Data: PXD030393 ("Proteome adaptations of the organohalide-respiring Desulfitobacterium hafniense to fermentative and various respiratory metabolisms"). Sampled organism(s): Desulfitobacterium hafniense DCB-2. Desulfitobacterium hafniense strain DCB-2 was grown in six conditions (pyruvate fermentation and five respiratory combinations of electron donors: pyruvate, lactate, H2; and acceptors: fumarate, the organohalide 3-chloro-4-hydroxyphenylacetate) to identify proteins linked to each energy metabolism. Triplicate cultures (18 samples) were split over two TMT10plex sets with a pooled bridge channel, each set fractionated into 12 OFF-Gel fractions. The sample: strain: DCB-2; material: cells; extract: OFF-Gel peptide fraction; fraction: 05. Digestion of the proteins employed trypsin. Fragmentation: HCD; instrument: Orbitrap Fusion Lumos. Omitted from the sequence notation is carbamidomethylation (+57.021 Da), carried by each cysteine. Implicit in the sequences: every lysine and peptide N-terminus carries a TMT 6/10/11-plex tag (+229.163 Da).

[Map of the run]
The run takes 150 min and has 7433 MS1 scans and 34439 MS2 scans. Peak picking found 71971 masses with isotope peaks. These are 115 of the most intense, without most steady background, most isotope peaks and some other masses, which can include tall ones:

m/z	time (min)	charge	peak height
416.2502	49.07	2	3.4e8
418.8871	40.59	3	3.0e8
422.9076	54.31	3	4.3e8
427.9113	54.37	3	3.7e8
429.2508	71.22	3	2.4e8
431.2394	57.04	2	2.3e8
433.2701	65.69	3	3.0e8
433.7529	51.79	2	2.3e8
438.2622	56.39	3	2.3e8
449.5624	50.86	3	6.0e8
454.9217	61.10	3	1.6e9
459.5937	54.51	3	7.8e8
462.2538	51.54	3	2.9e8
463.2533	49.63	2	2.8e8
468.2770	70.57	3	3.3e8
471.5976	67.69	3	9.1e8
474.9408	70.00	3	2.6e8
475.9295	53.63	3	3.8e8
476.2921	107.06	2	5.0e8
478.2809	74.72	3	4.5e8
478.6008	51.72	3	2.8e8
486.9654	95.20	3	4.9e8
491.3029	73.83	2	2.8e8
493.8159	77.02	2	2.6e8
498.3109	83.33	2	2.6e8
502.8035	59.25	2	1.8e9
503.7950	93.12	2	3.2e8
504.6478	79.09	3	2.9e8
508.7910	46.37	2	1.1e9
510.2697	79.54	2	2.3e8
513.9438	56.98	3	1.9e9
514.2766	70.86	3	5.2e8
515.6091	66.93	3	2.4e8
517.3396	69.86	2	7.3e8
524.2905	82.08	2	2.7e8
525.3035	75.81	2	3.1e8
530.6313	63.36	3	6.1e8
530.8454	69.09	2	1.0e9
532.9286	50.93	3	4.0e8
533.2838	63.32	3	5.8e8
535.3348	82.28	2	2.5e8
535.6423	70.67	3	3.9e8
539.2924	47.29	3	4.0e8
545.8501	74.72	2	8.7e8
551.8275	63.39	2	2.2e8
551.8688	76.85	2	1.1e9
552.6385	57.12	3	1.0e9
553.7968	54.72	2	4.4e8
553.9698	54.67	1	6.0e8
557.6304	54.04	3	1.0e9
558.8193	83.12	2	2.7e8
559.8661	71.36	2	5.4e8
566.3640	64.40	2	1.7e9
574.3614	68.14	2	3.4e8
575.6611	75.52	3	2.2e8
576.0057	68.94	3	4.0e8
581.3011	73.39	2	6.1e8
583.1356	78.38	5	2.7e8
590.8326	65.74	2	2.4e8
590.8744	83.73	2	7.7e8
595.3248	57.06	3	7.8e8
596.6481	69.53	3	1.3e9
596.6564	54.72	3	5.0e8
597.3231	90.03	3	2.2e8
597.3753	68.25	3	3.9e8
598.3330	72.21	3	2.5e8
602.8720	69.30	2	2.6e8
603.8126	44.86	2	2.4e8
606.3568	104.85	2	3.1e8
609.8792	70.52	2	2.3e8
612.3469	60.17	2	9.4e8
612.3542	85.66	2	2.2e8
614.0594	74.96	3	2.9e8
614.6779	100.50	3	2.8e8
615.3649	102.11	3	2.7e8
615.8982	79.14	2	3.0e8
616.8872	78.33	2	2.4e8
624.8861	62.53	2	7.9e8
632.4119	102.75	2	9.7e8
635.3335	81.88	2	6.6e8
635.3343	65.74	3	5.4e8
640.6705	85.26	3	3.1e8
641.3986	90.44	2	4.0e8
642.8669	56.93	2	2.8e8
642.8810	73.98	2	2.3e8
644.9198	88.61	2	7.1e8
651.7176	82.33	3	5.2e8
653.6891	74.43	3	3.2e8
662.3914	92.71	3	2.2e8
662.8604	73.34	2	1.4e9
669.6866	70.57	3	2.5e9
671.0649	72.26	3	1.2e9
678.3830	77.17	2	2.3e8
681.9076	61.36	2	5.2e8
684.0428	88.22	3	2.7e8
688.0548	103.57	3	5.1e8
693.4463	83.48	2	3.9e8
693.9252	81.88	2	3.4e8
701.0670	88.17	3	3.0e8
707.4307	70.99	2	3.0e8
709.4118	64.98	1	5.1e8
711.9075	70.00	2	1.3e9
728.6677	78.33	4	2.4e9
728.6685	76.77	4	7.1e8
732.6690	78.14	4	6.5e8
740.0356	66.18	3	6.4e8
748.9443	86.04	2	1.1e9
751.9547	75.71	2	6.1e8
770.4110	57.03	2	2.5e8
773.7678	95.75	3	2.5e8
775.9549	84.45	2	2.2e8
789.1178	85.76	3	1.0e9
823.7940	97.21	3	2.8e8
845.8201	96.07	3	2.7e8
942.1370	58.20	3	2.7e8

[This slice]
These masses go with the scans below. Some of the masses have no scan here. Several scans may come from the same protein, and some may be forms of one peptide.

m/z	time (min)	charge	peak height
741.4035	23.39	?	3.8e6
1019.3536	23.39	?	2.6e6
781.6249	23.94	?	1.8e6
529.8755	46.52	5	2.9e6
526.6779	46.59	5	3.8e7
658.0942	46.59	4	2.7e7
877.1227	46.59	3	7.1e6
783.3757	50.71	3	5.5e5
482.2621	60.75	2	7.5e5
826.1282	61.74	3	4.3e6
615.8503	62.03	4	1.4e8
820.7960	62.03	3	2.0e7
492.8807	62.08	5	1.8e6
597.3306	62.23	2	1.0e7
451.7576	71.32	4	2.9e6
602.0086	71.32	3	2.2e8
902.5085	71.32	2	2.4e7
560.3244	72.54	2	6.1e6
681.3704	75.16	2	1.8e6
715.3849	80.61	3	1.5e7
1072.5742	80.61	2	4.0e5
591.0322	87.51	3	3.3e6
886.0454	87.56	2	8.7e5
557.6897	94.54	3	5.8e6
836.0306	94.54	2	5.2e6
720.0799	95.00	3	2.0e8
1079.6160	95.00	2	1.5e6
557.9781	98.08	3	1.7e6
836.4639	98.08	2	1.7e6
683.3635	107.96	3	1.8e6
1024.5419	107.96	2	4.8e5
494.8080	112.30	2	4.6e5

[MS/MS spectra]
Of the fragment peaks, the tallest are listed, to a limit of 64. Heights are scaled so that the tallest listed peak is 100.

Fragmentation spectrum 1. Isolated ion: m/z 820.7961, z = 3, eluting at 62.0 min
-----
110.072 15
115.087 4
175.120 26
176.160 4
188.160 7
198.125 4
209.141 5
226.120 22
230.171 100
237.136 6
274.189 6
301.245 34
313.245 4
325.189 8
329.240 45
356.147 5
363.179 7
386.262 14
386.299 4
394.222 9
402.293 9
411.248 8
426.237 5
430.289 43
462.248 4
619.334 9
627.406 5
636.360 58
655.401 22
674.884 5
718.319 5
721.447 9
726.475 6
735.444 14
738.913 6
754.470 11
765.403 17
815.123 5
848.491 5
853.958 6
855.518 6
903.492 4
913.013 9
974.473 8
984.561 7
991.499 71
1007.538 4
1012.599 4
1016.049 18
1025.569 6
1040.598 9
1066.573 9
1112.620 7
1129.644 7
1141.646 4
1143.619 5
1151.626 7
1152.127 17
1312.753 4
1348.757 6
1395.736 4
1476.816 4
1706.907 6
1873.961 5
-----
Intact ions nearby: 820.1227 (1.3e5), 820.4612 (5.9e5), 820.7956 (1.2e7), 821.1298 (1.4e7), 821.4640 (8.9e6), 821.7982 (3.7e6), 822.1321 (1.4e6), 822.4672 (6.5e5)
Possible sequences: {"VTPQVTEQKPEEPQHVR": "99%"}
Ions assigned: immonium H at 110.072, y(1) at 175.120, internal-PQ-CO at 198.125, internal-HV-CO at 209.141, internal-PQ at 226.120, cleaved tag at 230.171, internal-HV at 237.136, y(2) at 274.189, a(1) at 301.245, internal-PQV at 325.189, b(1) at 329.240, internal-PEE at 356.147, internal-PQH at 363.179, y(3)-NH3 at 394.222, a(2) at 402.293, y(3) at 411.248, internal-TPQV at 426.237, b(2) at 430.289, internal-PQHV at 462.248, y(5)-NH3 at 619.334, a(4) at 627.406, y(5) at 636.360, b(4) at 655.401, y(9)^2 at 674.884, internal-PEEPQH at 718.319, a(5) at 726.475, b(9)^2 at 735.444, y(10)^2 at 738.913, b(5) at 754.470, y(6) at 765.403, precursor-NH3^3 at 815.123, b(11)^2 at 848.491, y(12)^2 at 853.958, b(6) at 855.518, y(13)^2 at 903.492, b(12)^2 at 913.013, y(8)-NH3 at 974.473, b(7) at 984.561, y(8) at 991.499, y(15)-NH3^2 at 1007.538, y(15)^2 at 1016.049, b(14)^2 at 1025.569, y(16)^2 at 1066.573, b(8) at 1112.620, y(9) at 1348.757, y(10) at 1476.816, y(12) at 1706.907

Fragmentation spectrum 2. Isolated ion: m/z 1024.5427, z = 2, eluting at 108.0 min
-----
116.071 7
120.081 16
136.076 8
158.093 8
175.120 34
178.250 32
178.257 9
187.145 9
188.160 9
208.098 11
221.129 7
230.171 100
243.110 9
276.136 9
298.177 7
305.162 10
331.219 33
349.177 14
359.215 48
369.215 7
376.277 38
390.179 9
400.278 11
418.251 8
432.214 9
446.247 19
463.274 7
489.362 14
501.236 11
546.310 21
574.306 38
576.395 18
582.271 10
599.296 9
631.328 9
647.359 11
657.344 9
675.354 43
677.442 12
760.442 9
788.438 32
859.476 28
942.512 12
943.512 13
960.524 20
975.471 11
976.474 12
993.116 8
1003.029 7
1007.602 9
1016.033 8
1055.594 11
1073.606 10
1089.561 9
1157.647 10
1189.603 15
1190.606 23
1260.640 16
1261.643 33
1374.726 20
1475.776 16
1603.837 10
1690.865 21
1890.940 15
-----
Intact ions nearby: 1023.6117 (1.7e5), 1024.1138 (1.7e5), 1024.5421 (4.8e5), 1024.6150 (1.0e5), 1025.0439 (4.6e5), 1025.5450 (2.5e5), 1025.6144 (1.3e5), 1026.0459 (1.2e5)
Possible sequences: {"ESQTLATITFQNYFR": "99%"}
Ions assigned: immonium F at 120.081, immonium Y at 136.076, y(1)-NH3 at 158.093, y(1) at 175.120, cleaved tag at 230.171, internal-QN at 243.110, internal-FQ at 276.136, y(2)-NH3 at 305.162, a(1) at 331.219, b(1) at 359.215, internal-FQN at 390.179, a(2) at 418.251, b(2) at 446.247, a(3) at 546.310, b(3) at 574.306, y(4)-NH3 at 582.271, y(4) at 599.296, a(4) at 647.359, b(4)-H2O at 657.344, b(4) at 675.354, a(5) at 760.442, b(5) at 788.438, b(6) at 859.476, b(7)-H2O at 942.512, b(7)-H2O M+1 at 943.512, b(7) at 960.524, y(7) at 975.471, y(7) M+1 at 976.474, precursor-NH3^2 at 1016.033, b(8)-H2O at 1055.594, b(8) at 1073.606, y(9) at 1189.603, y(10) at 1260.640

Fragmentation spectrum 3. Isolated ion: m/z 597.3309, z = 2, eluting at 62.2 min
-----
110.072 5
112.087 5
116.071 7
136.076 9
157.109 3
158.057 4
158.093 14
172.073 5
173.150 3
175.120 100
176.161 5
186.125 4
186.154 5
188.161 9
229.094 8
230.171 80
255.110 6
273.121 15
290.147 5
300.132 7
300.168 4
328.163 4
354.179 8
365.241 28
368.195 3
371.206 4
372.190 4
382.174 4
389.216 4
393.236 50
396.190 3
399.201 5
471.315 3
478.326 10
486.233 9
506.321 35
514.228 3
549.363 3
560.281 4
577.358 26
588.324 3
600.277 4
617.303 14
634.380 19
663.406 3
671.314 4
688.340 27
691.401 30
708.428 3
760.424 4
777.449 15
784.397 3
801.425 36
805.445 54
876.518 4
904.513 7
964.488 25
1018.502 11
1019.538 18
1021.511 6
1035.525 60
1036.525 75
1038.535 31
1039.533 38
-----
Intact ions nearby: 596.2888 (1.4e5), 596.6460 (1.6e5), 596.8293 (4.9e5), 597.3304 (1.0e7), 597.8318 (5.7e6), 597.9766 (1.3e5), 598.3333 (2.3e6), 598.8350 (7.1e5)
Possible sequences: {"YLAGGNVDR": "99%"}
Ions assigned: immonium R-NH3 at 112.087, immonium Y at 136.076, y(1)-H2O at 157.109, y(1)-NH3 at 158.093, internal-GN at 172.073, y(1) at 175.120, internal-GGN at 229.094, cleaved tag at 230.171, y(2)-NH3 at 273.121, y(2) at 290.147, internal-AGGN at 300.132, internal-GGNV at 328.163, a(1) at 365.241, y(3)-H2O at 371.206, y(3)-NH3 at 372.190, y(3) at 389.216, b(1) at 393.236, a(2) at 478.326, y(4)-NH3 at 486.233, b(2) at 506.321, a(3) at 549.363, y(5) at 560.281, b(3) at 577.358, precursor-H2O^2 at 588.324, y(6)-NH3 at 600.277, y(6) at 617.303, b(4) at 634.380, a(5) at 663.406, y(7)-NH3 at 671.314, y(7) at 688.340, b(5) at 691.401, a(6) at 777.449, y(8)-NH3 at 784.397, y(8) at 801.425, b(6) at 805.445, a(7) at 876.518, b(7) at 904.513, b(8) at 1019.538

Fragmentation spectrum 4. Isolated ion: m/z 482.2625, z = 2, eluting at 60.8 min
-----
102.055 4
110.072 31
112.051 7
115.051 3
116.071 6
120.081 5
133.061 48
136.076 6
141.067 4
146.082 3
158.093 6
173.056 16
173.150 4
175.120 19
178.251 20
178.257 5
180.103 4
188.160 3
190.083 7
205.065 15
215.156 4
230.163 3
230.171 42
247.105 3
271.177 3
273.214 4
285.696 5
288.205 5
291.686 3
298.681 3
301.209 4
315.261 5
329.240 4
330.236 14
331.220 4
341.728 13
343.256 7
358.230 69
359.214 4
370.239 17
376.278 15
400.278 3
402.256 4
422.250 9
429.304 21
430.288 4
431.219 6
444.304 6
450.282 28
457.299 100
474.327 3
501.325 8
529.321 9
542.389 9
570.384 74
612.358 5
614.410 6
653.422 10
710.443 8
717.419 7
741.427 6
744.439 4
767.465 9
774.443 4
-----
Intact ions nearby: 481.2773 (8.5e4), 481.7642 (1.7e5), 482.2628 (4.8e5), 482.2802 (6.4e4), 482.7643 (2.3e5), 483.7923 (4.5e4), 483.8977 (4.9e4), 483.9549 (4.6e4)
Possible sequences: {"QVLM[+15.9949]GGN": "99%"}
Ions assigned: y(1)-H2O at 115.051, y(1) at 133.061, y(2)-NH3 at 173.056, y(2) at 190.083, internal-M[+15.9949]G at 205.065, cleaved tag at 230.171, y(3) at 247.105, a(1) at 330.236, b(1) at 358.230, a(2) at 429.304, b(2) at 457.299, a(3) at 542.389, b(3) at 570.384, b(4)-CH4SO at 653.422, b(5)-CH4SO at 710.443, b(4) at 717.419, b(6)-CH4SO at 767.465, b(5) at 774.443

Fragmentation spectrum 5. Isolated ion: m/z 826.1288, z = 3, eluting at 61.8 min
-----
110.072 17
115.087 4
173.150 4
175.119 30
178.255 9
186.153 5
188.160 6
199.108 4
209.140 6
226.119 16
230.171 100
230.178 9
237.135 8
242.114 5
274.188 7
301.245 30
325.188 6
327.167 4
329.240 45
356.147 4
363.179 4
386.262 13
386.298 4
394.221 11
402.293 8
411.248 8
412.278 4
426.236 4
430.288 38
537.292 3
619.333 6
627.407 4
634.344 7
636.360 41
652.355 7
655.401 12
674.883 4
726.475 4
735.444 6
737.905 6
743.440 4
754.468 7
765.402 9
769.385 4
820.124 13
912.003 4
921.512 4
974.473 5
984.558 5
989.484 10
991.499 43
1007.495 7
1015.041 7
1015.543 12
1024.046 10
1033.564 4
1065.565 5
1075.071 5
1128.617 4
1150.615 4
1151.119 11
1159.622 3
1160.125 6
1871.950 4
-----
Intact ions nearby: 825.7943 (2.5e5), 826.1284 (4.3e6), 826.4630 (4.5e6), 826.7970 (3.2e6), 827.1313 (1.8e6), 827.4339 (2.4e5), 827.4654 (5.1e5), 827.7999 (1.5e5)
Possible sequences: no peptide assigned

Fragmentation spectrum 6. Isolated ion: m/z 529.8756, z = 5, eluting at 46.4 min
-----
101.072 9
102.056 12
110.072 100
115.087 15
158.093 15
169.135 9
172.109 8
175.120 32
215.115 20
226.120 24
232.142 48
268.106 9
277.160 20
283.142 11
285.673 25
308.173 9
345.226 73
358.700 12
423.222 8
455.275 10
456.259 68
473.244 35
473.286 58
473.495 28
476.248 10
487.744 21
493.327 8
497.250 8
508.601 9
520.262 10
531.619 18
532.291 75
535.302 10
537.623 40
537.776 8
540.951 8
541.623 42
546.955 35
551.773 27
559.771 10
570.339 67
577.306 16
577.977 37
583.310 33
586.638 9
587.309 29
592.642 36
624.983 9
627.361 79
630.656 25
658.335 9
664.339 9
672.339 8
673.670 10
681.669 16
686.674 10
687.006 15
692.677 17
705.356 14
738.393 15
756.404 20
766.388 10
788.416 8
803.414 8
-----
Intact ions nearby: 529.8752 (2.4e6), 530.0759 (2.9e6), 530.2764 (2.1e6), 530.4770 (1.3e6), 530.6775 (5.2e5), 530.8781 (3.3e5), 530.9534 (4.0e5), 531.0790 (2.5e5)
Possible sequences: {"TNRDEEQPARPVH[+15.9949]NEGPQIGR": "25%", "TNRDEEQPARP[+15.9949]VHNEGPQIGR": "20%", "TNRDEEQP[+15.9949]ARPVHNEGPQIGR": "20%", "something unlisted": "35%"}
Localization is not certain.
Ions assigned for the first candidate: immonium Q at 101.072, immonium E at 102.056, immonium H at 110.072, y(1)-NH3 at 158.093, y(1) at 175.120, y(2)-NH3 at 215.115, internal-QP at 226.120, y(2) at 232.142, internal-H[+15.9949]N at 268.106, y(5)-NH3^2 at 277.160, internal-GPQ at 283.142, y(5)^2 at 285.673, y(3) at 345.226, b(4)^2 at 358.700, b(5)^2 at 423.222, y(4)-H2O at 455.275, y(4)-NH3 at 456.259, y(4) at 473.286, b(10)^3 at 476.248, b(6)^2 at 487.744, b(11)^3 at 508.601, b(12)^3 at 541.623, b(7)^2 at 551.773, y(5) at 570.339, b(13)^3 at 592.642, y(6) at 627.361, b(14)^3 at 630.656, b(15)^3 at 673.670, b(16)^3 at 692.677, b(10)-NH3^2 at 705.356, y(7)-H2O at 738.393, y(7) at 756.404, b(12)-NH3^2 at 803.414

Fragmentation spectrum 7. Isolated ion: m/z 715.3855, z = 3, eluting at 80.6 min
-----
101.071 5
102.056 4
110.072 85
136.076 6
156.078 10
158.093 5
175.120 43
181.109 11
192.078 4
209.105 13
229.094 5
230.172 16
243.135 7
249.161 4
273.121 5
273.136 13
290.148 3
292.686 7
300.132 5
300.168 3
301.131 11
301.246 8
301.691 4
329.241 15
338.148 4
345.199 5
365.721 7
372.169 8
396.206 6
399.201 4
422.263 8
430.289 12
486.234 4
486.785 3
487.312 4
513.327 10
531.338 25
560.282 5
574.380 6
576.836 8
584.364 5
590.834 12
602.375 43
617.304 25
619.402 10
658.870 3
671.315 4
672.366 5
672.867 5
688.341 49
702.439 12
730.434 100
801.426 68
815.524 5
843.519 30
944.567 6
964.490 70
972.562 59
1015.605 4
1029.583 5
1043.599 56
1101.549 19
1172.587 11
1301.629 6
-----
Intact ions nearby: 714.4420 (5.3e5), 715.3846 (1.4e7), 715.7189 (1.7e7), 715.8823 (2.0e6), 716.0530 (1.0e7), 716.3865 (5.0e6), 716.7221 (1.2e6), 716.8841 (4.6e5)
Compared with scan 3, this peptide measures about 950.49 Da heavier. Recurring here: scan 3's y(1), y(2), y(5), y(6), y(7) and y(8).
Possible sequences: {"VTTAQLEAHYLAGGNVDR": "99%"}
Ions assigned: immonium Q at 101.071, immonium E at 102.056, immonium H at 110.072, immonium Y at 136.076, y(1)-NH3 at 158.093, y(1) at 175.120, internal-AH-CO at 181.109, internal-AH at 209.105, internal-GGN at 229.094, cleaved tag at 230.172, internal-LE at 243.135, y(2)-NH3 at 273.121, internal-HY-CO at 273.136, y(2) at 290.148, internal-AGGN at 300.132, internal-HY at 301.131, a(1) at 301.246, b(1) at 329.241, internal-EAH at 338.148, internal-AHY at 372.169, b(2) at 430.289, y(4)-NH3 at 486.234, b(3)-H2O at 513.327, b(3) at 531.338, y(5) at 560.282, a(4) at 574.380, b(4)-H2O at 584.364, b(9)^2 at 590.834, b(4) at 602.375, y(6) at 617.304, y(7)-NH3 at 671.315, b(10)^2 at 672.366, b(10)^2 M+1 at 672.867, y(7) at 688.341, a(5) at 702.439, b(5) at 730.434, y(8) at 801.426, a(6) at 815.524, b(6) at 843.519, a(7) at 944.567, y(9) at 964.490, b(7) at 972.562, a(8) at 1015.605, b(8) at 1043.599, y(10) at 1101.549, y(11) at 1172.587, y(12) at 1301.629

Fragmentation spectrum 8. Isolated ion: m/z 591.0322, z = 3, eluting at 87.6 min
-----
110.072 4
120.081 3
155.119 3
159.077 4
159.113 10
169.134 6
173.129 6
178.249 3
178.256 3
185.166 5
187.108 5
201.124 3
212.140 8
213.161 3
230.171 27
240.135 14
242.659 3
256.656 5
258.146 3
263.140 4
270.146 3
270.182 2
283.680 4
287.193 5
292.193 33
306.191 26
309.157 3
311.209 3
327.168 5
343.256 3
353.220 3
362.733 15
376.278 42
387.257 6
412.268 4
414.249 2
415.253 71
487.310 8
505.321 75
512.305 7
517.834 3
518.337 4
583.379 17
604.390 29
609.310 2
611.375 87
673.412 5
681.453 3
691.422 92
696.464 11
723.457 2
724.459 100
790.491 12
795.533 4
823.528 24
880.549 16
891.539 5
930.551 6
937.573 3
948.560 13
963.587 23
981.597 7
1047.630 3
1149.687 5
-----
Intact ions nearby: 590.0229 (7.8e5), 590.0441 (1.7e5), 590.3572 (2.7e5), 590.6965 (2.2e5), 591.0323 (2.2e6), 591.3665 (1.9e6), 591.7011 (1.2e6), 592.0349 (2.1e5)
Possible sequences: {"GQPVLVGTVSVEK": "99%"}
Ions assigned: internal-GT at 159.077, internal-VS-CO at 159.113, internal-TV-CO at 173.129, internal-VL-CO at 185.166, internal-VS at 187.108, internal-TV at 201.124, internal-VL at 213.161, cleaved tag at 230.171, internal-VGT-H2O at 240.135, internal-VGT at 258.146, internal-LVG at 270.182, b(1) at 287.193, y(1) at 376.278, a(2) at 387.257, b(2) at 415.253, y(2)-H2O at 487.310, y(2) at 505.321, b(3) at 512.305, a(4) at 583.379, y(3) at 604.390, b(4) at 611.375, y(4)-H2O at 673.412, y(4) at 691.422, a(5) at 696.464, b(5) at 724.459, y(5) at 790.491, a(6) at 795.533, b(6) at 823.528, b(7) at 880.549, y(6) at 891.539, y(7)-H2O at 930.551, y(7) at 948.560, b(8)-H2O at 963.587, b(8) at 981.597, y(8) at 1047.630, b(10)-H2O at 1149.687

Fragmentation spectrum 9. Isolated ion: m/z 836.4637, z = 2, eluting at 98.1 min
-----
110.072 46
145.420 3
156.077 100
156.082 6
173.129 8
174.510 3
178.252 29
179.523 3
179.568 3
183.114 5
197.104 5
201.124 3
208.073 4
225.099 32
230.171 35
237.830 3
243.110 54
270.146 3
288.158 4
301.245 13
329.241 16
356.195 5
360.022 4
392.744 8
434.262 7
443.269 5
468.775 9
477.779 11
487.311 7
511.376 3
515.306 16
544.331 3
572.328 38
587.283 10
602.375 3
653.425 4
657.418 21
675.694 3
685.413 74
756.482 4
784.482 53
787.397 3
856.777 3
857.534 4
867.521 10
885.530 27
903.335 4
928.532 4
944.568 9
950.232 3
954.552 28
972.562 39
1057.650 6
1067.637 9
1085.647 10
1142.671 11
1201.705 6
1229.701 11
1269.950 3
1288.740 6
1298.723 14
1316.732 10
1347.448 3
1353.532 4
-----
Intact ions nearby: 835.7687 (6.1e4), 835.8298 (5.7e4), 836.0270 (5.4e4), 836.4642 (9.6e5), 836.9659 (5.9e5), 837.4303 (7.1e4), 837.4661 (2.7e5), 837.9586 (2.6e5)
Possible sequences: {"VGEGIVTSIGSSLSH": "99%"}
Ions assigned: immonium H at 110.072, y(1) at 156.077, internal-VT-CO at 173.129, internal-VT-H2O at 183.114, internal-VT at 201.124, y(2)-H2O at 225.099, cleaved tag at 230.171, y(2) at 243.110, internal-VTS-H2O at 270.146, internal-VTS at 288.158, a(1) at 301.245, b(1) at 329.241, y(3) at 356.195, a(3) at 487.311, b(3) at 515.306, a(4) at 544.331, b(4) at 572.328, y(6) at 587.283, a(5) at 657.418, b(5) at 685.413, a(6) at 756.482, b(6) at 784.482, y(8) at 787.397, a(7) at 857.534, b(7)-H2O at 867.521, b(7) at 885.530, a(8) at 944.568, b(8)-H2O at 954.552, b(8) at 972.562, a(9) at 1057.650, b(9)-H2O at 1067.637, b(9) at 1085.647, b(10) at 1142.671, a(11) at 1201.705, b(11) at 1229.701, a(12) at 1288.740, b(12)-H2O at 1298.723, b(12) at 1316.732

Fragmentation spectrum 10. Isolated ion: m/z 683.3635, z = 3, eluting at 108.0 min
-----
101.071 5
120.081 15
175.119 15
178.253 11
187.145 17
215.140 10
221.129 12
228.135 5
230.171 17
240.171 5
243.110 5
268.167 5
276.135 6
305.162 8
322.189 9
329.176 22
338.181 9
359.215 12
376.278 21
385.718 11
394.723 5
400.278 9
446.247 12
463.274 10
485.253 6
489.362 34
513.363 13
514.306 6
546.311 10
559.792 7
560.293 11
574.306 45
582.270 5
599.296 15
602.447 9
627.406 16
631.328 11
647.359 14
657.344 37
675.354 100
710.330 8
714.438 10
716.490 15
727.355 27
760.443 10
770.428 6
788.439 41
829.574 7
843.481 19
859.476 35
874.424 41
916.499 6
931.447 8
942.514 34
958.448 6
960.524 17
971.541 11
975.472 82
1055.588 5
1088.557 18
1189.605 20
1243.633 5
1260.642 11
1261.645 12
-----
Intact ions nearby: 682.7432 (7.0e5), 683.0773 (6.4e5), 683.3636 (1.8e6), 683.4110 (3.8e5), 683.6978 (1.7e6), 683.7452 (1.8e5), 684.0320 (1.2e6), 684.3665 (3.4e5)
The same neutral mass as scan 2, at another charge and at about the same time. Recurring here: scan 2's b(5), b(6), b(7), y(1), y(4), y(7), y(9) and y(10).
Possible sequences: {"ESQTLATITFQNYFR": "99%"}
Ions assigned: immonium Q at 101.071, immonium F at 120.081, y(1) at 175.119, internal-TL-CO at 187.145, internal-TL at 215.140, cleaved tag at 230.171, internal-QN at 243.110, internal-FQ at 276.135, y(2)-NH3 at 305.162, y(2) at 322.189, b(1) at 359.215, b(2) at 446.247, y(3) at 485.253, a(3) at 546.311, b(3) at 574.306, y(4)-NH3 at 582.270, y(4) at 599.296, a(4) at 647.359, b(4)-H2O at 657.344, b(4) at 675.354, y(5)-NH3 at 710.330, y(5) at 727.355, a(5) at 760.443, b(5)-H2O at 770.428, b(5) at 788.439, b(6) at 859.476, y(6) at 874.424, b(7)-H2O at 942.514, y(7)-NH3 at 958.448, b(7) at 960.524, y(7) at 975.472, b(8)-H2O at 1055.588, y(8) at 1088.557, y(9) at 1189.605, y(10) at 1260.642, y(10) M+1 at 1261.645
Likely also present: AVLNSEQM[+15.9949]VLNIIK, charge 3, m/z 682.74; its peaks: y(1) at 376.278, b(2) at 400.278, y(2) at 489.362, b(3) at 513.363, y(3) at 602.447, b(4) at 627.406, b(5) at 714.438, y(4) at 716.490, y(5) at 829.574, b(6) at 843.481, b(7) at 971.541

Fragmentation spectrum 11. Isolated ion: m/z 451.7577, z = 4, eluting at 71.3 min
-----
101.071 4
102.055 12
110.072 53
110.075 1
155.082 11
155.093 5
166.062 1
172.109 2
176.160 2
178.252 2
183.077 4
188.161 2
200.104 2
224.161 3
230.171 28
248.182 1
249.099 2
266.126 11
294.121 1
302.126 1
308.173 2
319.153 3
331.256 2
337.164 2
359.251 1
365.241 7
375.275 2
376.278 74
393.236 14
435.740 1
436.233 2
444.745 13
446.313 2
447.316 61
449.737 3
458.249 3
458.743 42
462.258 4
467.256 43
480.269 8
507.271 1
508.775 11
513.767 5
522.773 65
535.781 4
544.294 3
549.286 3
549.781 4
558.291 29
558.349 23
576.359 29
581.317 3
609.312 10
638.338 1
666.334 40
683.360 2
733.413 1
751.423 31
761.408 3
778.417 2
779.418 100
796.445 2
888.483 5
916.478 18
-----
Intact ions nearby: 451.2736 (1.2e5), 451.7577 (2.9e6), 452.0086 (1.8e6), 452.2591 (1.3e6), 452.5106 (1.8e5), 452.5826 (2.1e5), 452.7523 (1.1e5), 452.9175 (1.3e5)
Possible sequences: {"YSEGLHQAIEAK": "99%"}
Ions assigned: immonium Q at 101.071, immonium E at 102.055, immonium H at 110.072, internal-QA-CO at 172.109, internal-QA at 200.104, y(2)^2 at 224.161, cleaved tag at 230.171, internal-HQ at 266.126, internal-GLH at 308.173, internal-HQA at 337.164, y(1)-NH3 at 359.251, a(1) at 365.241, y(1) at 376.278, b(1) at 393.236, internal-GLHQ at 436.233, y(2) at 447.316, b(6)-H2O^2 at 449.737, b(6)^2 at 458.743, b(2)-H2O at 462.258, b(2) at 480.269, b(7)-H2O^2 at 513.767, b(7)^2 at 522.773, b(8)-H2O^2 at 549.286, b(8)-NH3^2 at 549.781, b(8)^2 at 558.291, y(3)-H2O at 558.349, y(3) at 576.359, a(3) at 581.317, b(3) at 609.312, a(4) at 638.338, b(4) at 666.334, a(5) at 751.423, b(5)-H2O at 761.408, b(5) at 779.418, a(6) at 888.483, b(6) at 916.478

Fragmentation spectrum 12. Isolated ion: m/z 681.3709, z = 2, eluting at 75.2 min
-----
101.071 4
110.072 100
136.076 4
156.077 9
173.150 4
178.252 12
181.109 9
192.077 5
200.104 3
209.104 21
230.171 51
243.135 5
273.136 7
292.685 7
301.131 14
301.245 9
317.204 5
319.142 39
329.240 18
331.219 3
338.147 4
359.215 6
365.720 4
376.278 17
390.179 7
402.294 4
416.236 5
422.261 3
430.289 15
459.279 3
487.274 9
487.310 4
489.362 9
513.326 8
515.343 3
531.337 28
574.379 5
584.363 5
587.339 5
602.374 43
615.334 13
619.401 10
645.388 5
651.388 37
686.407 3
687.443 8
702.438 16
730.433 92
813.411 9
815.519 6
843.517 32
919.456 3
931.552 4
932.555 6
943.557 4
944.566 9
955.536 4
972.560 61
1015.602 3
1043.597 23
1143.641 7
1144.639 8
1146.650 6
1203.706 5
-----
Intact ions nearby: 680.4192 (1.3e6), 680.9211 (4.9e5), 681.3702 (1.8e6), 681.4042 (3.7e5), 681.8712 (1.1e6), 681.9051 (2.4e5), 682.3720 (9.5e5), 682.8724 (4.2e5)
Against scan 7, this peptide measures about 782.41 Da lighter. Shared peaks include scan 7's b(1), b(2), b(3), b(4), b(5), b(6), b(7) and b(8). Shifted by that mass: scan 7's y(10) to 319.142 (y(2) here), y(11) to 390.179 (y(3) here).
Possible sequences: {"VTTAQLEAHY": "99%"}
Ions assigned: immonium Q at 101.071, immonium H at 110.072, immonium Y at 136.076, internal-AH-CO at 181.109, internal-AQ at 200.104, internal-AH at 209.104, cleaved tag at 230.171, internal-LE at 243.135, y(2)-H2O at 301.131, a(1) at 301.245, y(2) at 319.142, b(1) at 329.240, internal-EAH at 338.147, y(3) at 390.179, a(2) at 402.294, b(2) at 430.289, b(3)-H2O at 513.326, b(3) at 531.337, a(4) at 574.379, b(4)-H2O at 584.363, b(4) at 602.374, a(5) at 702.438, b(5) at 730.433, a(6) at 815.519, b(6) at 843.517, a(7) at 944.566, b(7)-NH3 at 955.536, b(7) at 972.560, a(8) at 1015.602, b(8) at 1043.597

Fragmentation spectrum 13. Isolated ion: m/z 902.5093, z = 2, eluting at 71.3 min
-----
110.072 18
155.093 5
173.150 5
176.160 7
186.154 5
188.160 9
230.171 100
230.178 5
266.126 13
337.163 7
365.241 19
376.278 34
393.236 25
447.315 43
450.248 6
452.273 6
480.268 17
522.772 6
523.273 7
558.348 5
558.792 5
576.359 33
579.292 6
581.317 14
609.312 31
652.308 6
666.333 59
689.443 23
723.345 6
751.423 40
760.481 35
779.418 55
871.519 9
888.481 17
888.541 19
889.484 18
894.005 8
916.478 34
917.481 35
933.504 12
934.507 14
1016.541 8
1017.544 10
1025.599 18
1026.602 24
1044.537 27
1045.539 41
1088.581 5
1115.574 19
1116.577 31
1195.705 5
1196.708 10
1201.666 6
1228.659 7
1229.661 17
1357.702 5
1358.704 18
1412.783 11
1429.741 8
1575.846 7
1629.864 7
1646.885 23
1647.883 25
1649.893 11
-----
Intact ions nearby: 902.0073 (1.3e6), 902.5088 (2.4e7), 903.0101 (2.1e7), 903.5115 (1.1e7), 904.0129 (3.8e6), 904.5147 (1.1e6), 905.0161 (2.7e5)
The same neutral mass as scan 11, at another charge and at about the same time. The peaks in common include scan 11's b(3), b(4), b(5), b(6), b(7)^2, y(1), y(2) and y(3).
Possible sequences: {"YSEGLHQAIEAK": "99%"}
Ions assigned: immonium H at 110.072, cleaved tag at 230.171, internal-HQ at 266.126, internal-HQA at 337.163, a(1) at 365.241, y(1) at 376.278, b(1) at 393.236, y(2) at 447.315, internal-LHQA at 450.248, a(2) at 452.273, b(2) at 480.268, b(7)^2 at 522.772, b(7)^2 M+1 at 523.273, y(3)-H2O at 558.348, y(3) at 576.359, a(3) at 581.317, b(3) at 609.312, b(4) at 666.333, y(4) at 689.443, a(5) at 751.423, y(5) at 760.481, b(5) at 779.418, y(6)-NH3 at 871.519, a(6) at 888.481, y(6) at 888.541, a(6) M+1 at 889.484, b(6) at 916.478, b(6) M+1 at 917.481, a(7) at 1016.541, y(7) at 1025.599, b(7) at 1044.537, b(8) at 1115.574, y(9) at 1195.705, b(9) at 1228.659, b(10) at 1357.702

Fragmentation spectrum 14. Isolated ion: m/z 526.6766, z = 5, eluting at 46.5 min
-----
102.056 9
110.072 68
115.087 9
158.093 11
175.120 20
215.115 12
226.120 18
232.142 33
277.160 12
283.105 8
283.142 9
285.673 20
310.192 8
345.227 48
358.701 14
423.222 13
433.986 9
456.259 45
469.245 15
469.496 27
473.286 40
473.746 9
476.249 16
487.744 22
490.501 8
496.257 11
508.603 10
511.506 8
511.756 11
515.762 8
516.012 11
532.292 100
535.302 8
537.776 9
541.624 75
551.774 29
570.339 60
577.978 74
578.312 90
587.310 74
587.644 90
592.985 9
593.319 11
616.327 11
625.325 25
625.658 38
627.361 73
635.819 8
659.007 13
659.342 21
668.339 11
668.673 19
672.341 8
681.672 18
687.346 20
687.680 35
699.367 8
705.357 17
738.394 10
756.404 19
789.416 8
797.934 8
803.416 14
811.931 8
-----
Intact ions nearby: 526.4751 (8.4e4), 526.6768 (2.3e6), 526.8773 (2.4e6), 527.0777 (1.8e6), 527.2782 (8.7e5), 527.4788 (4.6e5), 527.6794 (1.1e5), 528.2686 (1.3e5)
Possible sequences: {"TNRDEEQPARPVHNEGPQIGR": "99%"}
Ions assigned: immonium E at 102.056, immonium H at 110.072, y(1)-NH3 at 158.093, y(1) at 175.120, y(2)-NH3 at 215.115, internal-QP at 226.120, y(2) at 232.142, y(5)-NH3^2 at 277.160, internal-GPQ at 283.142, y(5)^2 at 285.673, y(3) at 345.227, b(4)^2 at 358.701, b(5)^2 at 423.222, y(4)-NH3 at 456.259, y(4) at 473.286, b(10)^3 at 476.249, b(6)^2 at 487.744, b(11)^3 at 508.603, b(12)^3 at 541.624, b(7)^2 at 551.774, y(5) at 570.339, b(13)^3 at 587.310, b(13)^3 M+1 at 587.644, y(11)-H2O^2 at 593.319, b(14)^3 at 625.325, b(14)^3 M+1 at 625.658, y(6) at 627.361, b(9)^2 at 635.819, b(15)^3 at 668.339, b(15)^3 M+1 at 668.673, b(16)^3 at 687.346, b(16)^3 M+1 at 687.680, b(4)-NH3 at 699.367, b(10)-NH3^2 at 705.357, y(7)-H2O at 738.394, y(7) at 756.404, b(12)-NH3^2 at 803.416, b(12)^2 at 811.931

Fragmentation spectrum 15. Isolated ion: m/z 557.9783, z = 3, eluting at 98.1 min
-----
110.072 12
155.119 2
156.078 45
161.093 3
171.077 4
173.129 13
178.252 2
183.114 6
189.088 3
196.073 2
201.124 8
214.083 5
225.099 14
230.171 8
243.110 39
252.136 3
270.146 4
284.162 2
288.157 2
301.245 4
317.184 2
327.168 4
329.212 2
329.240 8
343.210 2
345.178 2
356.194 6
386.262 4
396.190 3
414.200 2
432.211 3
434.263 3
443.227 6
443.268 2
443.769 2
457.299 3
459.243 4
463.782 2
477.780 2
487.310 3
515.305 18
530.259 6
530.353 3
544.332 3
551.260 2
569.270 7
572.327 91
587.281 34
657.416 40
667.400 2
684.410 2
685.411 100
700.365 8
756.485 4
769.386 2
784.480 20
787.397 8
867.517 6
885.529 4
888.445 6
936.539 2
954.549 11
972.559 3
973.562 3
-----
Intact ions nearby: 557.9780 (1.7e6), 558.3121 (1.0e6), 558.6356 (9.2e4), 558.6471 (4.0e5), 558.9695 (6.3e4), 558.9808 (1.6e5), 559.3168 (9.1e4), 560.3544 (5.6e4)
The same neutral mass as scan 9, in a different charge state and at about the same time. Shared peaks include scan 9's b(6), b(7), b(8), y(1), y(2), y(3), y(6) and y(8).
Possible sequences: {"VGEGIVTSIGSSLSH": "99%"}
Ions assigned: immonium H at 110.072, y(1) at 156.078, internal-TS-CO at 161.093, internal-TS-H2O at 171.077, internal-VT-CO at 173.129, internal-VT-H2O at 183.114, internal-TS at 189.088, internal-VT at 201.124, y(2)-H2O at 225.099, cleaved tag at 230.171, y(2) at 243.110, internal-VTS-H2O at 270.146, internal-VTS at 288.157, a(1) at 301.245, b(1) at 329.240, internal-SIGS at 345.178, y(3) at 356.194, b(2) at 386.262, y(4) at 443.227, a(3) at 487.310, b(3) at 515.305, y(5) at 530.259, a(4) at 544.332, y(6)-H2O at 569.270, b(4) at 572.327, y(6) at 587.281, a(5) at 657.416, b(5)-H2O at 667.400, b(5) at 685.411, y(7) at 700.365, a(6) at 756.485, y(8)-H2O at 769.386, b(6) at 784.480, y(8) at 787.397, b(7)-H2O at 867.517, b(7) at 885.529, y(9) at 888.445, b(8)-H2O at 954.549, b(8) at 972.559, b(8) M+1 at 973.562

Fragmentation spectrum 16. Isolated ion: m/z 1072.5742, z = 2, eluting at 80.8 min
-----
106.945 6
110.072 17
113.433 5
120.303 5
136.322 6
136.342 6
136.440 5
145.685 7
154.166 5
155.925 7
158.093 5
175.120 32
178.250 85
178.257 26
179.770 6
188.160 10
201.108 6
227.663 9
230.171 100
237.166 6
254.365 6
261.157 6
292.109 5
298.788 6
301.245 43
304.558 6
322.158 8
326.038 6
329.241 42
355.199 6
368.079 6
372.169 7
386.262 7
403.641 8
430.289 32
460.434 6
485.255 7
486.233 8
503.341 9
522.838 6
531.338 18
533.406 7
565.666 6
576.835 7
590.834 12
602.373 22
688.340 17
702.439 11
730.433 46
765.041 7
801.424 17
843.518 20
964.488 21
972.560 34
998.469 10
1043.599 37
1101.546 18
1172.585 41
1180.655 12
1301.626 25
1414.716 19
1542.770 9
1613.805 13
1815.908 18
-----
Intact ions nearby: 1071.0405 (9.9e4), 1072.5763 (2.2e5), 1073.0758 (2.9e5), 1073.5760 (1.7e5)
The same neutral mass as scan 7, in a different charge state and at about the same time. Shared peaks include that scan's b(9)^2, y(1), y(7), y(8), y(9), y(10), y(11) and y(12).
Possible sequences: {"VTTAQLEAHYLAGGNVDR": "99%"}
Ions assigned: immonium H at 110.072, y(1)-NH3 at 158.093, y(1) at 175.120, cleaved tag at 230.171, a(1) at 301.245, b(1) at 329.241, internal-AHY at 372.169, b(2) at 430.289, internal-AHYL at 485.255, y(4)-NH3 at 486.233, a(3) at 503.341, b(3) at 531.338, b(9)^2 at 590.834, b(4) at 602.373, y(7) at 688.340, a(5) at 702.439, b(5) at 730.433, y(8) at 801.424, b(6) at 843.518, y(9) at 964.488, b(7) at 972.560, b(8) at 1043.599, y(10) at 1101.546, y(11) at 1172.585, b(9) at 1180.655, y(12) at 1301.626, y(13) at 1414.716, y(14) at 1542.770, y(15) at 1613.805, y(17) at 1815.908

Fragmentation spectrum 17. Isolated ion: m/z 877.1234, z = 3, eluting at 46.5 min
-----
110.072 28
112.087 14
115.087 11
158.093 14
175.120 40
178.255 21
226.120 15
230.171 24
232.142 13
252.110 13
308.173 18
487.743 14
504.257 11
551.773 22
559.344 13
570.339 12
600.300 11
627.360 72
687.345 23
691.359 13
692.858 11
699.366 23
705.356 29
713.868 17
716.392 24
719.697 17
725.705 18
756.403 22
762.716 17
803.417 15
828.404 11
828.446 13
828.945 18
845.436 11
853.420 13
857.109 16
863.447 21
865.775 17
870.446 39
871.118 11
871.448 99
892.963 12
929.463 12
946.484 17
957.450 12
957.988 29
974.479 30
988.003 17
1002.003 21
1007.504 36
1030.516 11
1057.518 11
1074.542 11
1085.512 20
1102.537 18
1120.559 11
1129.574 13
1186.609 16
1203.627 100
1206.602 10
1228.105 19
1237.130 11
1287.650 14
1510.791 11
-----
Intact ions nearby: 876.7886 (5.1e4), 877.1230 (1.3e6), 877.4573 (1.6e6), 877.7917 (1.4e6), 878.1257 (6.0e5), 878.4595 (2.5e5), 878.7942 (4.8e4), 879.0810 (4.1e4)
The same neutral mass as scan 14, in a different charge state and at about the same time. Shared peaks include scan 14's b(6)^2, b(7)^2, y(1), y(2), y(5), y(6) and y(7).
Possible sequences: {"TNRDEEQPARPVHNEGPQIGR": "99%"}
Ions assigned: immonium H at 110.072, immonium R-NH3 at 112.087, y(1)-NH3 at 158.093, y(1) at 175.120, internal-QP at 226.120, cleaved tag at 230.171, y(2) at 232.142, internal-HN at 252.110, b(6)^2 at 487.743, y(9)^2 at 504.257, b(7)^2 at 551.773, y(5) at 570.339, b(8)^2 at 600.300, y(6) at 627.360, b(4)-NH3 at 699.366, b(10)-NH3^2 at 705.356, b(10)^2 at 713.868, b(4) at 716.392, y(7) at 756.403, b(12)-NH3^2 at 803.417, b(5)-NH3 at 828.404, y(15)^2 at 828.446, y(15)^2 M+1 at 828.945, b(5) at 845.436, y(8)-NH3 at 853.420, y(8) at 870.446, precursor-H2O^3 at 871.118, precursor-NH3^3 at 871.448, y(16)^2 at 892.963, a(6) at 946.484, b(6)-NH3 at 957.450, b(6) at 974.479, b(15)^2 at 1002.003, y(9) at 1007.504, b(16)^2 at 1030.516, a(7) at 1074.542, b(7)-NH3 at 1085.512, b(7) at 1102.537, y(11)-NH3 at 1186.609, y(11) at 1203.627, y(14)-NH3 at 1510.791

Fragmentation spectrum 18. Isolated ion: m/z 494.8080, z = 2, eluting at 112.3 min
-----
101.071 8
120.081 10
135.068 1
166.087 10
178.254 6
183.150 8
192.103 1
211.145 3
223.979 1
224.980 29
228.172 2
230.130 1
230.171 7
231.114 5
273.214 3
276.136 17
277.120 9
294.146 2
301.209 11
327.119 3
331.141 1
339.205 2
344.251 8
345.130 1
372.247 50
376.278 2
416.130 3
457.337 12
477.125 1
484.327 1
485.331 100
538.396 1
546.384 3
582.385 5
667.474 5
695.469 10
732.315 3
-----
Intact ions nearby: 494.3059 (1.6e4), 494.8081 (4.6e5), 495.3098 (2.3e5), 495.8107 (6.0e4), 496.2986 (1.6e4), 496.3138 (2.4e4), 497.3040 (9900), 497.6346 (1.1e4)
Possible sequences: {"AAIPLQF": "99%"}
Ions assigned: immonium Q at 101.071, immonium F at 120.081, y(1) at 166.087, internal-IP-CO at 183.150, internal-IP at 211.145, cleaved tag at 230.171, a(1) at 273.214, y(2)-H2O at 276.136, y(2)-NH3 at 277.120, y(2) at 294.146, b(1) at 301.209, internal-PLQ at 339.205, a(2) at 344.251, b(2) at 372.247, a(3) at 457.337, b(3) at 485.331, b(4) at 582.385, a(5) at 667.474, b(5) at 695.469

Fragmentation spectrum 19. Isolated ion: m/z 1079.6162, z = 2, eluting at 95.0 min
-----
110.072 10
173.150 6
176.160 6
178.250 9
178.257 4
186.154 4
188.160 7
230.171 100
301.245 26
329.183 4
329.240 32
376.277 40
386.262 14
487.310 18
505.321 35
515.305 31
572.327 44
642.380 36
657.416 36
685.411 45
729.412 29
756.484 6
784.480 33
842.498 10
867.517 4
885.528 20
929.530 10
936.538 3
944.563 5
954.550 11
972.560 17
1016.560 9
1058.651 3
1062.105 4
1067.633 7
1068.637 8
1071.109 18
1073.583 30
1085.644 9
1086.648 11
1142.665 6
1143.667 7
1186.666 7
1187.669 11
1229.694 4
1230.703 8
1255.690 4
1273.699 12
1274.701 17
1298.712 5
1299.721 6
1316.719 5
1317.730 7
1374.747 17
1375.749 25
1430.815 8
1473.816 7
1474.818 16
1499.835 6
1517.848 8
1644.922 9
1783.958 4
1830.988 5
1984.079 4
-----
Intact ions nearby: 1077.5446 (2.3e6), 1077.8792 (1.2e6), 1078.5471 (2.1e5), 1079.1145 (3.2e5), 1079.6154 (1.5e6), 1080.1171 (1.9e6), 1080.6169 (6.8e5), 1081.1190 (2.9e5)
Against scan 15, the neutral mass is about 486.30 Da heavier. Recurring here: that scan's b(1), b(2), b(3), b(4), b(5), b(6), b(7) and b(8). Shifted by that mass: scan 15's y(1) to 642.380 (y(3) here), y(2) to 729.412 (y(4) here), y(3) to 842.498 (y(5) here), y(4) to 929.530 (y(6) here), y(5) to 1016.560 (y(7) here).
Possible sequences: {"VGEGIVTSIGSSLSHEK": "99%"}
Ions assigned: immonium H at 110.072, cleaved tag at 230.171, a(1) at 301.245, b(1) at 329.240, y(1) at 376.277, b(2) at 386.262, a(3) at 487.310, y(2) at 505.321, b(3) at 515.305, b(4) at 572.327, y(3) at 642.380, a(5) at 657.416, b(5) at 685.411, y(4) at 729.412, a(6) at 756.484, b(6) at 784.480, y(5) at 842.498, b(7)-H2O at 867.517, b(7) at 885.528, y(6) at 929.530, a(8) at 944.563, b(8)-H2O at 954.550, b(8) at 972.560, y(7) at 1016.560, b(9)-H2O at 1067.633, b(9)-H2O M+1 at 1068.637, precursor-NH3^2 at 1071.109, y(8) at 1073.583, b(9) at 1085.644, b(9) M+1 at 1086.648, b(10) at 1142.665, b(10) M+1 at 1143.667, y(9) at 1186.666, b(11) at 1229.694, y(10)-H2O at 1255.690, y(10) at 1273.699, y(10) M+1 at 1274.701, b(12)-H2O at 1298.712, b(12)-H2O M+1 at 1299.721, b(12) at 1316.719, b(12) M+1 at 1317.730, y(11) at 1374.747, y(11) M+1 at 1375.749, y(12) at 1473.816

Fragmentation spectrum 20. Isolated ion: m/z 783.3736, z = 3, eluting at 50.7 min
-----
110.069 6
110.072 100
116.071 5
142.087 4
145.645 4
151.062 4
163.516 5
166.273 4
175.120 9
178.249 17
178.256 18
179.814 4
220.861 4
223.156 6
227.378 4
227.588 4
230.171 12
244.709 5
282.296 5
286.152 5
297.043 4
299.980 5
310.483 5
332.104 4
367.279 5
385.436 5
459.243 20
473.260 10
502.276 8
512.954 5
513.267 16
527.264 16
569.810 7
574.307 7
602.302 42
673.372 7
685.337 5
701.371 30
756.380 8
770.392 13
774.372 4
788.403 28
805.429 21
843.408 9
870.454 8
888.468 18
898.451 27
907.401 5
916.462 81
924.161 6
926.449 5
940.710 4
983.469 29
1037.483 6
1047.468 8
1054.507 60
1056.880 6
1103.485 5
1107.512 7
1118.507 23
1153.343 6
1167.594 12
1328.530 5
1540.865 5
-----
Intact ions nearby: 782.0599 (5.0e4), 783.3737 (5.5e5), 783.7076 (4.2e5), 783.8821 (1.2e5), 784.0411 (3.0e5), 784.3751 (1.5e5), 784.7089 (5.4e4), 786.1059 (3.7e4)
Possible sequences: {"NEEVSQHIAGM[+15.9949]SNGM[+15.9949]AQQR": "99%"}
Ions assigned: immonium H at 110.072, y(1) at 175.120, cleaved tag at 230.171, y(2)-NH3 at 286.152, b(2) at 473.260, y(4) at 502.276, b(7)^2 at 527.264, a(3) at 574.307, b(3) at 602.302, a(4) at 673.372, b(4) at 701.371, y(7)-CH4SO at 756.380, b(5)-H2O at 770.392, b(5) at 788.403, y(8)-CH4SO at 843.408, a(6) at 888.468, b(6)-H2O at 898.451, y(8) at 907.401, b(6) at 916.462, y(10)-CH4SO at 1047.468, y(11)-CH4SO at 1118.507

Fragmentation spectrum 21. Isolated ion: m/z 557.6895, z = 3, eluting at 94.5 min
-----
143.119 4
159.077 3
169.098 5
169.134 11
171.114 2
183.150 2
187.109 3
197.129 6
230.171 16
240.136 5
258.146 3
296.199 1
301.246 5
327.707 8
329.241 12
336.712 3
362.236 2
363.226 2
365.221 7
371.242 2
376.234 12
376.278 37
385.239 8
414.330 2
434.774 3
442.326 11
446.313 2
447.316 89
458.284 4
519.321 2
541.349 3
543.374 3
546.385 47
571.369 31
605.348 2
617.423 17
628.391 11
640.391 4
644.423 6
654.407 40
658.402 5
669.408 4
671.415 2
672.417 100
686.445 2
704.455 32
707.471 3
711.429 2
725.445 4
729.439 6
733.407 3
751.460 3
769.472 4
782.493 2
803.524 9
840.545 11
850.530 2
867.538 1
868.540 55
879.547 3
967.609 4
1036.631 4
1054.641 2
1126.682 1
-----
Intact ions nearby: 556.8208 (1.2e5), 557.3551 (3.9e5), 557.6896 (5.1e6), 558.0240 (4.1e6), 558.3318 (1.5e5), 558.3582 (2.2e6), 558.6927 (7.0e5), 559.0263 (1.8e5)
Possible sequences: {"VIETPVVSAVAK": "99%"}
Ions assigned: internal-AV-CO at 143.119, internal-SA at 159.077, internal-VS-H2O at 169.098, internal-PV-CO at 169.134, internal-AV at 171.114, internal-VS at 187.109, internal-PV at 197.129, cleaved tag at 230.171, internal-VSA-H2O at 240.136, internal-VSA at 258.146, internal-PVV at 296.199, a(1) at 301.246, b(1) at 329.241, y(1) at 376.278, a(2) at 414.330, b(2) at 442.326, y(2) at 447.316, a(3) at 543.374, y(3) at 546.385, b(3) at 571.369, y(4) at 617.423, a(4) at 644.423, b(4)-H2O at 654.407, b(4) at 672.417, y(5)-H2O at 686.445, y(5) at 704.455, b(5)-H2O at 751.460, b(5) at 769.472, y(6) at 803.524, a(6) at 840.545, b(6)-H2O at 850.530, b(6) at 868.540, b(7) at 967.609, b(8)-H2O at 1036.631, b(8) at 1054.641
Likely also present: VEVTAPLQGM[+15.9949]ILR, charge 3, m/z 558.00; its peaks: b(2) at 458.284, y(5) at 605.348, b(4) at 658.402, b(5) at 729.439, y(6) at 733.407

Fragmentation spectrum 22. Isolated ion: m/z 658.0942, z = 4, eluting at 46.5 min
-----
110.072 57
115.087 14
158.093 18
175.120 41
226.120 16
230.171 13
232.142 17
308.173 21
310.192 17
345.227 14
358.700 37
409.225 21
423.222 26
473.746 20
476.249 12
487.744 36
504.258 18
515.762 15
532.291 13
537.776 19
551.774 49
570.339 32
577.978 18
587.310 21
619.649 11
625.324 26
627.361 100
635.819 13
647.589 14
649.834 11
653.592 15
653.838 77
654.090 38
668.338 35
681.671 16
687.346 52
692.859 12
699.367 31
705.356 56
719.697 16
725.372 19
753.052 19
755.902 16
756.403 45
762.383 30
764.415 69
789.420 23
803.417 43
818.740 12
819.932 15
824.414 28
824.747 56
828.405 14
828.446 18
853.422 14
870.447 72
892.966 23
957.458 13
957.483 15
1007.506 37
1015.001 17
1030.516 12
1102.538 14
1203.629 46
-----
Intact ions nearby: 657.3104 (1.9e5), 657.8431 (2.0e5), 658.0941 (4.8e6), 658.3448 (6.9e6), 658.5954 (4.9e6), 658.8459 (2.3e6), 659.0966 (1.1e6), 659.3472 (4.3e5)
The same neutral mass as scan 17, at another charge and at about the same time. The peaks in common include scan 17's y(6), y(7), y(8), y(9), y(9)^2, y(11), y(15)^2 and y(16)^2.
Possible sequences: {"TNRDEEQPARPVHNEGPQIGR": "99%"}
Ions assigned: immonium H at 110.072, y(1)-NH3 at 158.093, y(1) at 175.120, internal-QP at 226.120, cleaved tag at 230.171, y(2) at 232.142, y(3) at 345.227, b(4)^2 at 358.700, b(5)^2 at 423.222, b(10)^3 at 476.249, b(6)^2 at 487.744, y(9)^2 at 504.258, b(7)^2 at 551.774, y(5) at 570.339, b(13)^3 at 587.310, b(14)^3 at 625.324, y(6) at 627.361, b(9)^2 at 635.819, precursor-H2O^4 at 653.592, precursor-NH3^4 at 653.838, precursor-NH3^4 M+1 at 654.090, b(15)^3 at 668.338, b(16)^3 at 687.346, b(4)-NH3 at 699.367, b(10)-NH3^2 at 705.356, b(17)^3 at 719.697, y(14)-NH3^2 at 755.902, y(7) at 756.403, y(14)^2 at 764.415, b(12)-NH3^2 at 803.417, y(15)-NH3^2 at 819.932, b(5)-NH3 at 828.405, y(15)^2 at 828.446, y(8)-NH3 at 853.422, y(8) at 870.447, y(16)^2 at 892.966, b(6)-NH3 at 957.458, y(17)^2 at 957.483, y(9) at 1007.506, y(18)^2 at 1015.001, b(16)^2 at 1030.516, b(7) at 1102.538, y(11) at 1203.629

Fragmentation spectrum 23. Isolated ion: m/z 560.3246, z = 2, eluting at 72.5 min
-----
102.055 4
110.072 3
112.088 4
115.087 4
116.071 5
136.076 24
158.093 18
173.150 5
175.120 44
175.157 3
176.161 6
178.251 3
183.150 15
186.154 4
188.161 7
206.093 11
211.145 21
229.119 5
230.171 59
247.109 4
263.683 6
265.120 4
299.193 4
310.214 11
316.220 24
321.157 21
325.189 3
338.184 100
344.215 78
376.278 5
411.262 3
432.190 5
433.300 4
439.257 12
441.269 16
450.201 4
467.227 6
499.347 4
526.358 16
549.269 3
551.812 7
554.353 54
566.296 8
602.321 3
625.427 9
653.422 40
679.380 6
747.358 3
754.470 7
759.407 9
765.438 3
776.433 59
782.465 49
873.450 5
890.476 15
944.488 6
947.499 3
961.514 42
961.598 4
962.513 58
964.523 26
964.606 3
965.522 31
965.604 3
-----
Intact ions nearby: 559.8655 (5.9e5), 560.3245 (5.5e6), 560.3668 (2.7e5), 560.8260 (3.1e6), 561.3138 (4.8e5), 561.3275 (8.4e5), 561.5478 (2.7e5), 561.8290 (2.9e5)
Possible sequences: {"NPLVEYR": "99%"}
Ions assigned: immonium E at 102.055, immonium R-NH3 at 112.088, immonium Y at 136.076, y(1)-NH3 at 158.093, y(1) at 175.120, internal-PL-CO at 183.150, internal-PL at 211.145, internal-VE at 229.119, cleaved tag at 230.171, internal-PLV at 310.214, a(1) at 316.220, y(2)-NH3 at 321.157, y(2) at 338.184, b(1) at 344.215, internal-PLVE at 439.257, b(2) at 441.269, y(3)-NH3 at 450.201, y(3) at 467.227, a(3) at 526.358, y(4)-NH3 at 549.269, precursor-NH3^2 at 551.812, b(3) at 554.353, y(4) at 566.296, internal-PLVEY at 602.321, a(4) at 625.427, b(4) at 653.422, y(5) at 679.380, a(5) at 754.470, y(6)-NH3 at 759.407, b(5)-NH3 at 765.438, y(6) at 776.433, b(5) at 782.465

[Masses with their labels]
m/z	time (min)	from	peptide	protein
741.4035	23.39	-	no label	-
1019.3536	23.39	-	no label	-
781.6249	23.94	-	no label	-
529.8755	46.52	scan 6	TNRDEEQPARPVH[+15.9949]NEGPQIGR (only a guess)	secA, if the peptide is right
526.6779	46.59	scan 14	TNRDEEQPARPVHNEGPQIGR	secA
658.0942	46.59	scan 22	TNRDEEQPARPVHNEGPQIGR	secA
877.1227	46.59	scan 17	TNRDEEQPARPVHNEGPQIGR	secA
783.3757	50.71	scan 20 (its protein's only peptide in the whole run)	NEEVSQHIAGM[+15.9949]SNGM[+15.9949]AQQR	Methyl-accepting chemotaxis sensory transducer (B8FT68) (rests on one peptide)
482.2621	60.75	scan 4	QVLM[+15.9949]GGN	secA
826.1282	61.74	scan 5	no label	-
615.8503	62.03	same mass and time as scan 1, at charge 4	VTPQVTEQKPEEPQHVR	secA
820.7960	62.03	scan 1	VTPQVTEQKPEEPQHVR	secA
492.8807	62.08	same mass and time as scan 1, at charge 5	VTPQVTEQKPEEPQHVR	secA
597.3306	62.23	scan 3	YLAGGNVDR	floA
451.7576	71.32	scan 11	YSEGLHQAIEAK	secA
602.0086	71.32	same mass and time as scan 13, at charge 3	YSEGLHQAIEAK	secA
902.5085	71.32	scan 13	YSEGLHQAIEAK	secA
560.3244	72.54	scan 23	NPLVEYR	secA
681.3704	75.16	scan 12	VTTAQLEAHY	floA
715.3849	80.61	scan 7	VTTAQLEAHYLAGGNVDR	floA
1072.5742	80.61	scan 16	VTTAQLEAHYLAGGNVDR	floA
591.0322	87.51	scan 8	GQPVLVGTVSVEK	secA
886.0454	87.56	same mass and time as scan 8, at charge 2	GQPVLVGTVSVEK	secA
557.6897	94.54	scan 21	VIETPVVSAVAK	floA
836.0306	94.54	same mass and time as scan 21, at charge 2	VIETPVVSAVAK	floA
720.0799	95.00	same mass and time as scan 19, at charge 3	VGEGIVTSIGSSLSHEK	floA
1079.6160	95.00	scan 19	VGEGIVTSIGSSLSHEK	floA
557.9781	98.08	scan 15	VGEGIVTSIGSSLSH	floA
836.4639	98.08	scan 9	VGEGIVTSIGSSLSH	floA
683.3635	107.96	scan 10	ESQTLATITFQNYFR	secA
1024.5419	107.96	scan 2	ESQTLATITFQNYFR	secA
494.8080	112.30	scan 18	AAIPLQF	floA

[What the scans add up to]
- Scans 1, 2, 4, 8, 10, 11, 13, 14, 17, 22 and 23: 7 peptides of Protein translocase subunit SecA (secA, Q24MT3). These scans cover residues 328-339, 347-361, 428-440, 615-621, 746-752 and 777-814 of its 834 residues. Scan 6 may belong here too.
- Scans 3, 7, 9, 12, 15, 16, 18, 19 and 21: 7 peptides of Flotillin-like protein FloA (floA, B8FYJ9). These scans cover residues 75-92, 103-109, 134-145 and 178-194 of its 333 residues.